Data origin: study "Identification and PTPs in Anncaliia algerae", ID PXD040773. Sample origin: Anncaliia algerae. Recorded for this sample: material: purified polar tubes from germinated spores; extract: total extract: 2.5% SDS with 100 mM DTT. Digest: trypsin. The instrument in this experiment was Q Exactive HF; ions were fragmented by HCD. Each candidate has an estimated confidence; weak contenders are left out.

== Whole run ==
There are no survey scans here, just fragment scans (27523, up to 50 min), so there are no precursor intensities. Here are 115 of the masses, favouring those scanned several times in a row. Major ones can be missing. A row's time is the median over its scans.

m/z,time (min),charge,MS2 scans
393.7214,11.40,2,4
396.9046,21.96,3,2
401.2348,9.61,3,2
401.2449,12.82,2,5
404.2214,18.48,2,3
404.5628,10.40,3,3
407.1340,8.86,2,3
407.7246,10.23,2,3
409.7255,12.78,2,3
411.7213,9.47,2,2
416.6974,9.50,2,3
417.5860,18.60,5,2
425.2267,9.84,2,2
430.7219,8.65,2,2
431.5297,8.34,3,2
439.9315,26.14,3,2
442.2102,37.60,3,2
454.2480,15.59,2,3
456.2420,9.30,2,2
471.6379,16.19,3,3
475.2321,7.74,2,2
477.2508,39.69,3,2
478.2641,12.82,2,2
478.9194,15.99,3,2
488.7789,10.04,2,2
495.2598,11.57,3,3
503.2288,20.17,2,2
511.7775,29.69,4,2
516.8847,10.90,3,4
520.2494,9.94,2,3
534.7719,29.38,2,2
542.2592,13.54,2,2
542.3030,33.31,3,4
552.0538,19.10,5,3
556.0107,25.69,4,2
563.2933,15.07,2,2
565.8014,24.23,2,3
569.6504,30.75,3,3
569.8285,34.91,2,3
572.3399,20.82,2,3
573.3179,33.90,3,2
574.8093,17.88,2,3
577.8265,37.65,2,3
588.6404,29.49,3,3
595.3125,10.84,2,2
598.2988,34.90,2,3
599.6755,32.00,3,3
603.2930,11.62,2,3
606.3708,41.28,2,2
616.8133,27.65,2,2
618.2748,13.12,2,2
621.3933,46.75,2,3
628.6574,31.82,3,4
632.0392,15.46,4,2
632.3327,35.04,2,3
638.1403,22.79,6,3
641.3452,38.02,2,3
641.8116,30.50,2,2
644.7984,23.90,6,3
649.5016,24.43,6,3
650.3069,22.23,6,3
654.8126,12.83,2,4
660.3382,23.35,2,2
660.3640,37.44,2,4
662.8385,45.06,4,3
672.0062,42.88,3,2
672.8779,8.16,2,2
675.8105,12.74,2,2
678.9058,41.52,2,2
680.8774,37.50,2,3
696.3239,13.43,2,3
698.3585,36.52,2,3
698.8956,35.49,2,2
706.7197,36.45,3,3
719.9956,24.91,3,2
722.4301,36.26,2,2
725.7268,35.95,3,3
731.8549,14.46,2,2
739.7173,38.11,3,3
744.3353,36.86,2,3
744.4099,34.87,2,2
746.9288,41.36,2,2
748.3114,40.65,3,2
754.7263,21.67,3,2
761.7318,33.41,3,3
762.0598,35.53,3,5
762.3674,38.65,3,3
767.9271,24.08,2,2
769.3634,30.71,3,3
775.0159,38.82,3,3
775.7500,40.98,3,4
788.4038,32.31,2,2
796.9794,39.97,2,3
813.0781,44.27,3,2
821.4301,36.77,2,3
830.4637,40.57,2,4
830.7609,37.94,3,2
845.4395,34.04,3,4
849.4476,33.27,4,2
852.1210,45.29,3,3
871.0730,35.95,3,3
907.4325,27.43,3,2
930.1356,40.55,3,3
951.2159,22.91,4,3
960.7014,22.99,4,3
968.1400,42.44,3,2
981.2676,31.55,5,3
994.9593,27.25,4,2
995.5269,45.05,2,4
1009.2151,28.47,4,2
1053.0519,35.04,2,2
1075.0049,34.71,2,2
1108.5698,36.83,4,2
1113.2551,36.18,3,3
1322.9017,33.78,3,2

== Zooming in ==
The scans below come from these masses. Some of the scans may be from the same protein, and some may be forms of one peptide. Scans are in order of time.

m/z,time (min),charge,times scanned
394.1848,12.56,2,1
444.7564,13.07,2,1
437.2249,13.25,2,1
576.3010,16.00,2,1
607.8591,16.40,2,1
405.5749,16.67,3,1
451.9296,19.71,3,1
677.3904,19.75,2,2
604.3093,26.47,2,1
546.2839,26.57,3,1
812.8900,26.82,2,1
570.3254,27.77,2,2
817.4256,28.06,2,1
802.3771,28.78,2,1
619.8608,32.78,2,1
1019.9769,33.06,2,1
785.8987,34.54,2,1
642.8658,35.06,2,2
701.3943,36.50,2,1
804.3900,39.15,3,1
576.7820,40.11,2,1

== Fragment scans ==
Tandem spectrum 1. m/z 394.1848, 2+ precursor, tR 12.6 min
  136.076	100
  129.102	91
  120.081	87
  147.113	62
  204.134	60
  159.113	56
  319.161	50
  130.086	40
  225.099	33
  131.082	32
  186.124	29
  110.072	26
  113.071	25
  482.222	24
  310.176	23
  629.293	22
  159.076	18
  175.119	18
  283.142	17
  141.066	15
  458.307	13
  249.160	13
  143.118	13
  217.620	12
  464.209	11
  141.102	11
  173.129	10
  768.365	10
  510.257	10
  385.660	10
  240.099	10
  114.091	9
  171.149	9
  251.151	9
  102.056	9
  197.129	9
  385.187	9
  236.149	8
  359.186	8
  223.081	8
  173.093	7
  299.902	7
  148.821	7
Best match: GTFYDGK
Assignment confidence: 0.90
Peaks accounted for:
147.113	y1
204.134	y2
319.161	y3
482.222	y4
629.293	y5
159.076	b2
129.102	y1-H2O
130.086	y1-NH3
186.124	y2-H2O
464.209	y4-H2O
141.066	b2-H2O
131.082	a2
120.081	imm(F)
136.076	imm(Y)

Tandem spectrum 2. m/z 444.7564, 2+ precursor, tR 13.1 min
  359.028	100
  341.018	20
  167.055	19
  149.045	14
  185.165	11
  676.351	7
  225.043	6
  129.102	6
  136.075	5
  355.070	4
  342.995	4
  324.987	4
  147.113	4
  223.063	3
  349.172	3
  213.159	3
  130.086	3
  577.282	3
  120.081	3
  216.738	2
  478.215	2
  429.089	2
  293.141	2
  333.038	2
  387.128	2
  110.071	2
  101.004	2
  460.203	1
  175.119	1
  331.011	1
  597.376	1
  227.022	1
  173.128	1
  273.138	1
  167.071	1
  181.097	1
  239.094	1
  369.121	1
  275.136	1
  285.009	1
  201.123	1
Best match: VIVVESDK
Assignment confidence: 0.90
Peaks accounted for:
147.113	y1
349.172	y3
478.215	y4
577.282	y5
676.351	y6
213.159	b2
129.102	y1-H2O
130.086	y1-NH3
460.203	y4-H2O
185.165	a2

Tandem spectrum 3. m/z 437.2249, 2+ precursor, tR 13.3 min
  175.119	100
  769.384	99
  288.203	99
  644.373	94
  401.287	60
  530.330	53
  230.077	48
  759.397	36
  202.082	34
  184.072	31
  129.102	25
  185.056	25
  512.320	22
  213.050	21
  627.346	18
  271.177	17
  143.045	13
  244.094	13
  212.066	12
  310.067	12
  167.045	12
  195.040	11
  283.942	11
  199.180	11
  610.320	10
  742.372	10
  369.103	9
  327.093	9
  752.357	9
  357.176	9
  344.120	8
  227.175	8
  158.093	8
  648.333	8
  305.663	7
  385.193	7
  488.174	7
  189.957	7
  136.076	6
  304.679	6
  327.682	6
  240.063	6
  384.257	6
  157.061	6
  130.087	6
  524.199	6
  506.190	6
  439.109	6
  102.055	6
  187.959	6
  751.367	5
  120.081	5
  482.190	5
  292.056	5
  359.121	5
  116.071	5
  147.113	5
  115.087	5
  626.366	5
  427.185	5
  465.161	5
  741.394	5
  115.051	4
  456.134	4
Best match: NDNEILR
Assignment confidence: 0.99
Peaks accounted for:
175.119	y1
288.203	y2
401.287	y3
530.330	y4
644.373	y5
759.397	y6
230.077	b2
344.120	b3
158.093	y1-NH3
271.177	y2-NH3
384.257	y3-NH3
512.320	y4-H2O
626.366	y5-H2O
627.346	y5-NH3
741.394	y6-H2O
742.372	y6-NH3
212.066	b2-H2O
213.050	b2-NH3
327.093	b3-NH3
456.134	b4-NH3
202.082	a2
199.180	internal IL-CO
227.175	internal IL
244.094	internal NE
357.176	internal NEI
359.121	internal DNE
102.055	imm(E)

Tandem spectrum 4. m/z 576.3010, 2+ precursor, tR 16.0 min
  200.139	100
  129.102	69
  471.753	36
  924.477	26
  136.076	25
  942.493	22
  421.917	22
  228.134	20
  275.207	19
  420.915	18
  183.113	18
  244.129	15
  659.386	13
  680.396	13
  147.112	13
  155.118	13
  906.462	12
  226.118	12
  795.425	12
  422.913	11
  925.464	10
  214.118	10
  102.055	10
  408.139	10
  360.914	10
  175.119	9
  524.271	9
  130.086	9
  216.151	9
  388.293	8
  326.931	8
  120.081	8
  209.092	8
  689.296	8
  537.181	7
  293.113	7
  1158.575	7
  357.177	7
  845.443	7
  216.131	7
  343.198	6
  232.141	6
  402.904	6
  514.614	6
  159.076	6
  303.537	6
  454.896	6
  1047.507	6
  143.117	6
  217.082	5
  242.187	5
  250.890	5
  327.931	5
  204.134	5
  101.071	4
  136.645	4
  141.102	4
Best match: NLEDYEIKK
Assignment confidence: 0.99
Peaks accounted for:
147.112	y1
275.207	y2
388.293	y3
680.396	y5
795.425	y6
924.477	y7
228.134	b2
357.177	b3
129.102	y1-H2O
130.086	y1-NH3
906.462	y7-H2O
200.139	a2
408.139	internal EDY
537.181	internal EDYE
102.055	imm(E)
136.076	imm(Y)

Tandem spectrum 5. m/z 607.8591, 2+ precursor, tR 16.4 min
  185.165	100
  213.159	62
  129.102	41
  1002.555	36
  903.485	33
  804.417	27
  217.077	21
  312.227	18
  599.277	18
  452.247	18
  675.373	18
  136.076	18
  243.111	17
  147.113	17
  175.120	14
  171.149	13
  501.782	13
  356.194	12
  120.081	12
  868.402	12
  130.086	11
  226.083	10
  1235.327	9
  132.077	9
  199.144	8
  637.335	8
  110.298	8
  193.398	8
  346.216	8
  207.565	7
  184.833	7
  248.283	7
Compared with scan 2, the neutral mass is about 326.21 Da heavier. Recurring here: scan 2's b2. Shifted by that mass: scan 2's y3 to 675.373 (y6 here), y4 to 804.417 (y7 here), y5 to 903.485 (y8 here), y6 to 1002.555 (y9 here).
Best match: VIVVESDKIGR
Assignment confidence: 0.99
Peaks accounted for:
175.120	y1
675.373	y6
804.417	y7
903.485	y8
452.247	y8(2+)
1002.555	y9
501.782	y9(2+)
213.159	b2
312.227	b3
185.165	a2
171.149	internal VV-CO
199.144	internal VV

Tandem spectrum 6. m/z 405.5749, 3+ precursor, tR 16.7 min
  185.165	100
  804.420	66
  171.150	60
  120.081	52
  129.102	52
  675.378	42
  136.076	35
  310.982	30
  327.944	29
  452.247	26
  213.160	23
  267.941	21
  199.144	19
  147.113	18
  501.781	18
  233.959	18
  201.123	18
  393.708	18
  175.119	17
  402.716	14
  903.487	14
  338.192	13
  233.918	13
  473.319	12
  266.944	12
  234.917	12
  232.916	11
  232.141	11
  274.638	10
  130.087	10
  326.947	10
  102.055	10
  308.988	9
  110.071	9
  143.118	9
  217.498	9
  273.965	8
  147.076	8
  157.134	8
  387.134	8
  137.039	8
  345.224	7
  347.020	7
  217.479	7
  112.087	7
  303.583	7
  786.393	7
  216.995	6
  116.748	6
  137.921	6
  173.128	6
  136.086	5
Same neutral mass as scan 5, at another charge and at about the same time. Recurring here: scan 5's b2, y1, y6, y7, y8, y8(2+) and y9(2+).
Best match: VIVVESDKIGR
Assignment confidence: 0.99
Peaks accounted for:
175.119	y1
232.141	y2
345.224	y3
473.319	y4
675.378	y6
338.192	y6(2+)
804.420	y7
402.716	y7(2+)
903.487	y8
452.247	y8(2+)
501.781	y9(2+)
213.160	b2
393.708	y7-H2O(2+)
185.165	a2
102.055	imm(E)
112.087	imm(R-NH3)

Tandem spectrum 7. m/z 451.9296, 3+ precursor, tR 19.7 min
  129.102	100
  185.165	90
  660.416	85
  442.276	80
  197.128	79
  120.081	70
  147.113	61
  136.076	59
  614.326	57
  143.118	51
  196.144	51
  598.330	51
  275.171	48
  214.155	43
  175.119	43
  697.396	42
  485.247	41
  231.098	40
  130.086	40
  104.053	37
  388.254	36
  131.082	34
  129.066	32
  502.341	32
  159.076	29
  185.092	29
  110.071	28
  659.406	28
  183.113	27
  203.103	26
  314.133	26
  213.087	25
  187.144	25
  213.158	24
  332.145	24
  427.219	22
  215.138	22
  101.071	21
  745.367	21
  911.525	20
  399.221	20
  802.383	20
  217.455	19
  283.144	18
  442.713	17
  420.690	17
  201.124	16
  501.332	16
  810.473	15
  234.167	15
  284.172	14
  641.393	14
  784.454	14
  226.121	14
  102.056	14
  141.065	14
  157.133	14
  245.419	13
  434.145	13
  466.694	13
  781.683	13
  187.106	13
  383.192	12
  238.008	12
Best match: VLTETLVISNHK
Assignment confidence: 0.99
Peaks accounted for:
147.113	y1
284.172	y2
485.247	y4
598.330	y5
697.396	y6
810.473	y7
911.525	y8
213.158	b2
129.102	y1-H2O
130.086	y1-NH3
185.165	a2
314.133	internal TET-H2O
332.145	internal TET
102.056	imm(E)
110.071	imm(H)

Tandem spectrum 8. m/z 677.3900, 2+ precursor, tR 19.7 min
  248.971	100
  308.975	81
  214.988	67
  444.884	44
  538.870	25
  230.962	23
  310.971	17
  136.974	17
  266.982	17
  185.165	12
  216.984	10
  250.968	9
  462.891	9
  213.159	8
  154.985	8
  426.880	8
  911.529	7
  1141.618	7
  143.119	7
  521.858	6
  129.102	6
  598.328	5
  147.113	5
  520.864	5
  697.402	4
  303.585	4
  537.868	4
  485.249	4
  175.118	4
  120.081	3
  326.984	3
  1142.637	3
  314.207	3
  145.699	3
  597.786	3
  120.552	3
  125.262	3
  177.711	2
Same neutral mass as scan 7, in a different charge state and at about the same time. Shared peaks include scan 7's b2, y1, y4, y5, y6 and y8.
Best match: VLTETLVISNHK
Assignment confidence: 0.90
Peaks accounted for:
147.113	y1
485.249	y4
598.328	y5
697.402	y6
911.529	y8
1141.618	y10
213.159	b2
314.207	b3
129.102	y1-H2O
185.165	a2

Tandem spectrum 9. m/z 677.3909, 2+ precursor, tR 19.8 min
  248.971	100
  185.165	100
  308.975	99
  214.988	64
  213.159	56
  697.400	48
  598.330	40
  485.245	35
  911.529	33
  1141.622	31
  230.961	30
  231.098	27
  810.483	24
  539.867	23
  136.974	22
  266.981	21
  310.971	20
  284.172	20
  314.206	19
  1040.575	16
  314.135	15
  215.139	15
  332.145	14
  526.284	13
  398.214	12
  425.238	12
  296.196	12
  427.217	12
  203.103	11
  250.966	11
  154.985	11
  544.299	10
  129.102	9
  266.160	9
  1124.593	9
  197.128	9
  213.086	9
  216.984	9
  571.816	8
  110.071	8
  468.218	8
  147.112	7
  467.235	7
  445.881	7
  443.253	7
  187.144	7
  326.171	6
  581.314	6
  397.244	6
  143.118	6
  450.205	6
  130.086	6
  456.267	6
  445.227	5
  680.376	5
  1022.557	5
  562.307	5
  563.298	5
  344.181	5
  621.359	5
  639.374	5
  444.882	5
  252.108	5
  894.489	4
Same neutral mass as scan 7, in a different charge state and at about the same time. Recurring here: scan 7's b2, y1, y2, y4, y5, y6, y7 and y8.
Best match: VLTETLVISNHK
Assignment confidence: 0.99
Peaks accounted for:
147.112	y1
284.172	y2
398.214	y3
485.245	y4
598.330	y5
697.400	y6
810.483	y7
911.529	y8
456.267	y8(2+)
1040.575	y9
1141.622	y10
213.159	b2
314.206	b3
443.253	b4
544.299	b5
129.102	y1-H2O
130.086	y1-NH3
266.160	y2-H2O
467.235	y4-H2O
468.218	y4-NH3
680.376	y6-NH3
1022.557	y9-H2O
1124.593	y10-NH3
562.307	y10-H2O(2+)
296.196	b3-H2O
425.238	b4-H2O
526.284	b5-H2O
639.374	b6-H2O
185.165	a2
187.144	internal LT-CO
197.128	internal LT-H2O
203.103	internal TE-CO
213.086	internal TE-H2O
215.139	internal LT
231.098	internal TE
252.108	internal NH
314.135	internal TET-H2O
326.171	internal LTE-H2O
332.145	internal TET
344.181	internal LTE
445.227	internal LTET
110.071	imm(H)

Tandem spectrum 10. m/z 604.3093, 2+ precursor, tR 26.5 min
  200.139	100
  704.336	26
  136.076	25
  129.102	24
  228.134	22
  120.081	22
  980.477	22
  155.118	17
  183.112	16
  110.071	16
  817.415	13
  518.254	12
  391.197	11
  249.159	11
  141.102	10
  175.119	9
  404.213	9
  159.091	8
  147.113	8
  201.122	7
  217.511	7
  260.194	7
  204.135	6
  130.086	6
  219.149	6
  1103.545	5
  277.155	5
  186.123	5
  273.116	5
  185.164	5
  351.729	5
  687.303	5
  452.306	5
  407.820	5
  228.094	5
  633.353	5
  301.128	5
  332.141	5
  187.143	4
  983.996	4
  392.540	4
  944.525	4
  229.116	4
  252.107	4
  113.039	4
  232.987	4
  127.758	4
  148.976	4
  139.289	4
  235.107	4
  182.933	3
Best match: NIYIWNAEGK
Assignment confidence: 0.99
Peaks accounted for:
147.113	y1
204.135	y2
404.213	y4
518.254	y5
704.336	y6
817.415	y7
980.477	y8
228.134	b2
391.197	b3
129.102	y1-H2O
130.086	y1-NH3
186.123	y2-H2O
687.303	y6-NH3
200.139	a2
249.159	internal IY-CO
277.155	internal IY
301.128	internal WN
136.076	imm(Y)
159.091	imm(W)

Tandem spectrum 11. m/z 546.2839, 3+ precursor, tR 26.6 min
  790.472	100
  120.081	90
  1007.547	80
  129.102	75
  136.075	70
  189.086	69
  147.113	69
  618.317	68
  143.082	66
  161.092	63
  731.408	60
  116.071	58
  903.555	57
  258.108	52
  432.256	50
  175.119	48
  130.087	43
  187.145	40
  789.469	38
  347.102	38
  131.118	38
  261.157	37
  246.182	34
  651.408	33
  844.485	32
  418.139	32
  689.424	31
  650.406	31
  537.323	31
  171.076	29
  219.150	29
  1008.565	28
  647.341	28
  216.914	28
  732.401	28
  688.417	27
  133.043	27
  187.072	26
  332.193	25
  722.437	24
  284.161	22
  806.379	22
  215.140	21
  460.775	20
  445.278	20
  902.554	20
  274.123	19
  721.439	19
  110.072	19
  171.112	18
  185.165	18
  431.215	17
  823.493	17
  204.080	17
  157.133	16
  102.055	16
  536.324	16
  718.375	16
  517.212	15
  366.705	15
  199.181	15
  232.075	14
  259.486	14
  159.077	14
Best match: IC(+57.02)ADAVYLIADKER
Assignment confidence: 0.98
Peaks accounted for:
175.119	y1
432.256	y3
618.317	y5
731.408	y6
844.485	y7
1007.547	y8
274.123	b2
102.055	imm(E)
133.043	imm(C(cam))
136.075	imm(Y)

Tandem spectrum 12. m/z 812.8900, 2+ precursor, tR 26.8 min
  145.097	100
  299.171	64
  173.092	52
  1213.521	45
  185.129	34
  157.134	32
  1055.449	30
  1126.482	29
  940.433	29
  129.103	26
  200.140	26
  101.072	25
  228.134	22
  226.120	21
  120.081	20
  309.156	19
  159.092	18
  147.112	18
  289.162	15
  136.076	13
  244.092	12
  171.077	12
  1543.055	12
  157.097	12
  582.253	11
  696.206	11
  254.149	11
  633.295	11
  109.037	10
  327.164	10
Best match: ALNISADGSLC(+57.02)AYGGR
Assignment confidence: 0.90
Peaks accounted for:
289.162	y3
940.433	y9
1055.449	y10
1126.482	y11
1213.521	y12
185.129	b2
299.171	b3
157.134	a2
244.092	internal ADG
136.076	imm(Y)

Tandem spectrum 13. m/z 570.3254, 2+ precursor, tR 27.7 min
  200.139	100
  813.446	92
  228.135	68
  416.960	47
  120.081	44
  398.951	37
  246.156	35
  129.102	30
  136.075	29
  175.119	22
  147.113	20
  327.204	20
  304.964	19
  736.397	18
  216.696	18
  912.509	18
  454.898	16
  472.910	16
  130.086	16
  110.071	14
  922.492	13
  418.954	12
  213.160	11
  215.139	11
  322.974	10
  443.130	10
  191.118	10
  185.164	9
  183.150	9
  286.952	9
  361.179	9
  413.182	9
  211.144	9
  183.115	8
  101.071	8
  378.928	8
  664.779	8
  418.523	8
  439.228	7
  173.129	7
Best match: NIVPIIEDAR
Assignment confidence: 0.75
Peaks accounted for:
175.119	y1
246.156	y2
361.179	y3
813.446	y7
912.509	y8
228.135	b2
327.204	b3
200.139	a2
183.150	internal PI-CO
185.164	internal IV-CO
211.144	internal PI
213.160	internal IV

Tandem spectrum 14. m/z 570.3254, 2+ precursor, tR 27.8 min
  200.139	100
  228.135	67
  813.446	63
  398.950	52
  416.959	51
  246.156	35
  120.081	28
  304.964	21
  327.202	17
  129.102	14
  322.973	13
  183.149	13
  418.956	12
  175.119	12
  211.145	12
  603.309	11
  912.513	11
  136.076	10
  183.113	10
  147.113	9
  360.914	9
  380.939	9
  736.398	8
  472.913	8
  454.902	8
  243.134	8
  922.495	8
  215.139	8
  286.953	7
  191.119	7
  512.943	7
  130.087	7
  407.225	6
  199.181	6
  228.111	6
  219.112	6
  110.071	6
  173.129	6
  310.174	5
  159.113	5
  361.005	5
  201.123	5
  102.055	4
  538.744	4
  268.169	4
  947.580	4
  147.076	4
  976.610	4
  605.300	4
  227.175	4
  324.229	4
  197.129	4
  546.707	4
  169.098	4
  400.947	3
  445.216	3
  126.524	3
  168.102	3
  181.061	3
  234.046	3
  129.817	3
Best match: NIVPIIEDAR
Assignment confidence: 0.65
Peaks accounted for:
175.119	y1
246.156	y2
603.309	y5
813.446	y7
407.225	y7(2+)
912.513	y8
228.135	b2
327.202	b3
310.174	b3-NH3
200.139	a2
183.149	internal PI-CO
197.129	internal VP
199.181	internal II-CO
211.145	internal PI
215.139	internal IE-CO
227.175	internal II
243.134	internal IE
324.229	internal PII
102.055	imm(E)

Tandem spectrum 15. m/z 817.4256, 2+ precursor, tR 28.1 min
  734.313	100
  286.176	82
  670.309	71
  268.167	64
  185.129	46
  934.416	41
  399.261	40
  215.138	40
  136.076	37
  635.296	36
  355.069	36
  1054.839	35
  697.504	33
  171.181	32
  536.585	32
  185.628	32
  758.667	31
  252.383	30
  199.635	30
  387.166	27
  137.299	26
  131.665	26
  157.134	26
Best match: IATLLSTSLGPNGM(+15.99)DK
Assignment confidence: 0.90
Peaks accounted for:
734.313	y7
934.416	y9
185.129	b2
286.176	b3
399.261	b4
268.167	b3-H2O
157.134	a2
215.138	internal TL

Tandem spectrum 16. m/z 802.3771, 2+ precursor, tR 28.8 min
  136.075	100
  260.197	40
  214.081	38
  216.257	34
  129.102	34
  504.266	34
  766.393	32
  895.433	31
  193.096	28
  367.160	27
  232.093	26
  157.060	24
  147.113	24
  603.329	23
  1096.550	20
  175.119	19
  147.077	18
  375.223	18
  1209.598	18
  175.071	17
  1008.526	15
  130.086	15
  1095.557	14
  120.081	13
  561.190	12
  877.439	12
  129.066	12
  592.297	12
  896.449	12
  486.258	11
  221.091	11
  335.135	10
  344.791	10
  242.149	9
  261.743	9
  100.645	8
Best match: SSGYNSLEYVEDLK
Assignment confidence: 0.99
Peaks accounted for:
147.113	y1
260.197	y2
375.223	y3
504.266	y4
603.329	y5
766.393	y6
895.433	y7
1008.526	y8
1095.557	y9
1209.598	y10
175.071	b2
232.093	b3
129.102	y1-H2O
130.086	y1-NH3
486.258	y4-H2O
157.060	b2-H2O
214.081	b3-H2O
147.077	a2
193.096	internal GY-CO
221.091	internal GY
335.135	internal GYN
136.075	imm(Y)

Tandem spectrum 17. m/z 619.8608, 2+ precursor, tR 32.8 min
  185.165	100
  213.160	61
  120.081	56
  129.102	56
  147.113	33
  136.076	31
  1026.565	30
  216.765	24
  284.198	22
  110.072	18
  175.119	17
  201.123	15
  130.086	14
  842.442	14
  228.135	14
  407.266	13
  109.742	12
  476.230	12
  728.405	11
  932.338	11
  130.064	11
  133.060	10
Best match: IVALNASYFLK
Assignment confidence: 0.99
Peaks accounted for:
147.113	y1
407.266	y3
728.405	y6
842.442	y7
1026.565	y9
213.160	b2
284.198	b3
129.102	y1-H2O
130.086	y1-NH3
185.165	a2
228.135	internal LN
120.081	imm(F)
136.076	imm(Y)

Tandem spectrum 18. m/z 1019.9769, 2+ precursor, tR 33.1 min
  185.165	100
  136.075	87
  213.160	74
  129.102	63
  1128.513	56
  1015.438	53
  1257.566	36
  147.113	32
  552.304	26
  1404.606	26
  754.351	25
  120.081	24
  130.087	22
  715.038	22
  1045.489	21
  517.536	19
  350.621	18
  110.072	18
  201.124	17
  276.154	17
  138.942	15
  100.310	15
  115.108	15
Best match: IVYGGGSFELTC(+57.02)SDYLEK selected as M+1
Assignment confidence: 0.90
Peaks accounted for:
147.113	y1
276.154	y2
552.304	y4
754.351	y6
1015.438	y8
1128.513	y9
1257.566	y10
213.160	b2
129.102	y1-H2O
130.087	y1-NH3
185.165	a2
120.081	imm(F)
136.075	imm(Y)

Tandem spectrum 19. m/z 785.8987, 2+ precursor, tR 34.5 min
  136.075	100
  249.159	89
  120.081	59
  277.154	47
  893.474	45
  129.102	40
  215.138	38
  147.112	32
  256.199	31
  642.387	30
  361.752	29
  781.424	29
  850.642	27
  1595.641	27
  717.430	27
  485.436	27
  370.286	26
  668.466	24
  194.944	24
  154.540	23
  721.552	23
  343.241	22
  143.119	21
Best match: unassigned

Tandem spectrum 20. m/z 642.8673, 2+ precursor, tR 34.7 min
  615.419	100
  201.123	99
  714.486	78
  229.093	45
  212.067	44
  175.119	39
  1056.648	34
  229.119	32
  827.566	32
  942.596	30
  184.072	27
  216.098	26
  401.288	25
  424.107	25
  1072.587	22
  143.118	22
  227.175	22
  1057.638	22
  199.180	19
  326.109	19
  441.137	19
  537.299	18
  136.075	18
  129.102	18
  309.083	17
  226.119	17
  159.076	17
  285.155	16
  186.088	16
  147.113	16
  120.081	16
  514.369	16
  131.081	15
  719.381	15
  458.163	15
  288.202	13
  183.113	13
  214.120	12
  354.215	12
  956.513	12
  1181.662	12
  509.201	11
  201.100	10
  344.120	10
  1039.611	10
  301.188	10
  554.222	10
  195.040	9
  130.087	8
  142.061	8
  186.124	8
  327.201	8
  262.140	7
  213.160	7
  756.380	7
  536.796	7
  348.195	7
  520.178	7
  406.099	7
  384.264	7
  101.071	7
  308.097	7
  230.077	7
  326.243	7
Best match: NNNDLVTILIR
Assignment confidence: 0.99
Peaks accounted for:
175.119	y1
288.202	y2
401.288	y3
514.369	y4
615.419	y5
714.486	y6
827.566	y7
942.596	y8
1056.648	y9
229.093	b2
458.163	b4
384.264	y3-NH3
1039.611	y9-NH3
212.067	b2-NH3
326.109	b3-NH3
441.137	b4-NH3
554.222	b5-NH3
201.100	a2
183.113	internal VT-H2O
199.180	internal IL-CO
201.123	internal VT
213.160	internal LV
227.175	internal IL
229.119	internal DL
230.077	internal ND
344.120	internal NND

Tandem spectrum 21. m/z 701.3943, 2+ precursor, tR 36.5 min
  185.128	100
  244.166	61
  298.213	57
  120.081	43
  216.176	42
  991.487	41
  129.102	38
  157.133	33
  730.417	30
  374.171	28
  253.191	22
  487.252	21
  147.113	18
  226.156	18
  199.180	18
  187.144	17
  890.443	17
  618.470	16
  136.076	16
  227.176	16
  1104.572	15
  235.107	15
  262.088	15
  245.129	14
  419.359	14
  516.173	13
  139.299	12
Best match: IAILTC(+57.02)PFELPK
Assignment confidence: 0.99
Peaks accounted for:
147.113	y1
244.166	y2
730.417	y6
890.443	y7
991.487	y8
1104.572	y9
185.128	b2
298.213	b3
129.102	y1-H2O
226.156	y2-H2O
487.252	y8-H2O(2+)
157.133	a2
199.180	internal IL-CO
227.176	internal IL
245.129	internal PF
262.088	internal TC(+57.02)
374.171	internal PFE
120.081	imm(F)

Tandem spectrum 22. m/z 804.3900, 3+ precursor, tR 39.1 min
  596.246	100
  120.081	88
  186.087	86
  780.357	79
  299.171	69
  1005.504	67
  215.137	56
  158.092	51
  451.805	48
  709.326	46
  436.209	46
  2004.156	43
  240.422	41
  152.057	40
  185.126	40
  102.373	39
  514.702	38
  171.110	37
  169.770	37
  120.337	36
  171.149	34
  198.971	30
Best match: NAITGLEVLDFNNTEALC(+57.02)SSSR
Assignment confidence: 0.90
Peaks accounted for:
436.209	y4
596.246	y5
709.326	y6
780.357	y7
186.087	b2
299.171	b3
158.092	a2
185.126	internal AI
215.137	internal IT
120.081	imm(F)

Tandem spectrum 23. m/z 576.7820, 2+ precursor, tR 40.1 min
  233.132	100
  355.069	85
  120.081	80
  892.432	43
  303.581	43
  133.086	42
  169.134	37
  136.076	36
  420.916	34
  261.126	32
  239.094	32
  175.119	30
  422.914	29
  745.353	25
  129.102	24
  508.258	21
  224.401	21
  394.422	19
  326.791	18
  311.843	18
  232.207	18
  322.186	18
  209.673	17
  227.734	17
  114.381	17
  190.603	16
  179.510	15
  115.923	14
Best match: M(+15.99)IFFEFFR
Assignment confidence: 0.98
Peaks accounted for:
175.119	y1
322.186	y2
892.432	y6
261.126	b2
233.132	a2
120.081	imm(F)

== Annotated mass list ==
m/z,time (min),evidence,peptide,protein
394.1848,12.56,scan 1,GTFYDGK,Uncharacterized protein (A0A059F0T1)
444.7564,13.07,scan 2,VIVVESDK,Uncharacterized protein (A0A059F0T1)
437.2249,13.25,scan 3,NDNEILR,Uncharacterized protein (A0A059F0T1)
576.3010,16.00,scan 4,NLEDYEIKK,"T-complex protein 1, epsilon subunit (A0A059F2H0)"
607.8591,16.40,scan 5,VIVVESDKIGR,Uncharacterized protein (A0A059F0T1)
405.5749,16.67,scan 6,VIVVESDKIGR,Uncharacterized protein (A0A059F0T1)
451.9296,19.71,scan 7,VLTETLVISNHK,Uncharacterized protein (A0A059F0T1)
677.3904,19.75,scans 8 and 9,VLTETLVISNHK,Uncharacterized protein (A0A059F0T1)
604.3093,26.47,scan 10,NIYIWNAEGK,Uncharacterized protein (A0A059F0T1)
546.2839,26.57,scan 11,IC(+57.02)ADAVYLIADKER,"T-complex protein 1, epsilon subunit (A0A059F2H0)"
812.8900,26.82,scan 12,ALNISADGSLC(+57.02)AYGGR,Uncharacterized protein (A0A059F0T1)
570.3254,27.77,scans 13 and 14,NIVPIIEDAR (uncertain),"rRNA 2'-O-methyltransferase fibrillarin (A0A059F4P4), if the peptide is right"
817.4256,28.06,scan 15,IATLLSTSLGPNGM(+15.99)DK,"T-complex protein 1, epsilon subunit (A0A059F2H0)"
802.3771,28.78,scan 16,SSGYNSLEYVEDLK,"T-complex protein 1, epsilon subunit (A0A059F2H0)"
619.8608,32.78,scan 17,IVALNASYFLK,rRNA 2'-O-methyltransferase fibrillarin (A0A059F4P4)
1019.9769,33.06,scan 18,IVYGGGSFELTC(+57.02)SDYLEK selected as M+1,"T-complex protein 1, epsilon subunit (A0A059F2H0)"
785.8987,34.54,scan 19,no label,-
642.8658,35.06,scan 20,NNNDLVTILIR,"T-complex protein 1, epsilon subunit (A0A059F2H0)"
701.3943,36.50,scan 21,IAILTC(+57.02)PFELPK,"T-complex protein 1, epsilon subunit (A0A059F2H0)"
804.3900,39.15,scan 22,NAITGLEVLDFNNTEALC(+57.02)SSSR,Uncharacterized protein (A0A059F0T1)
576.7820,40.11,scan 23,M(+15.99)IFFEFFR,Uncharacterized protein (A0A059F0T1)

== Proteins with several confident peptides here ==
- Scans 1, 2, 3, 5, 6, 7, 8, 9, 10, 12, 22 and 23: 9 peptides of Uncharacterized protein (H312_01885, A0A059F0T1). These scans cover residues 6-39, 50-56, 77-87, 126-135, 186-192, 210-225 and 314-321 of its 323 residues.
- Scans 4, 11, 15, 16, 18, 20 and 21: 7 peptides of T-complex protein 1, epsilon subunit (H312_01045, A0A059F2H0). These scans cover residues 36-51, 177-190, 237-248, 265-273, 366-376, 405-422 and 452-465 of its 522 residues.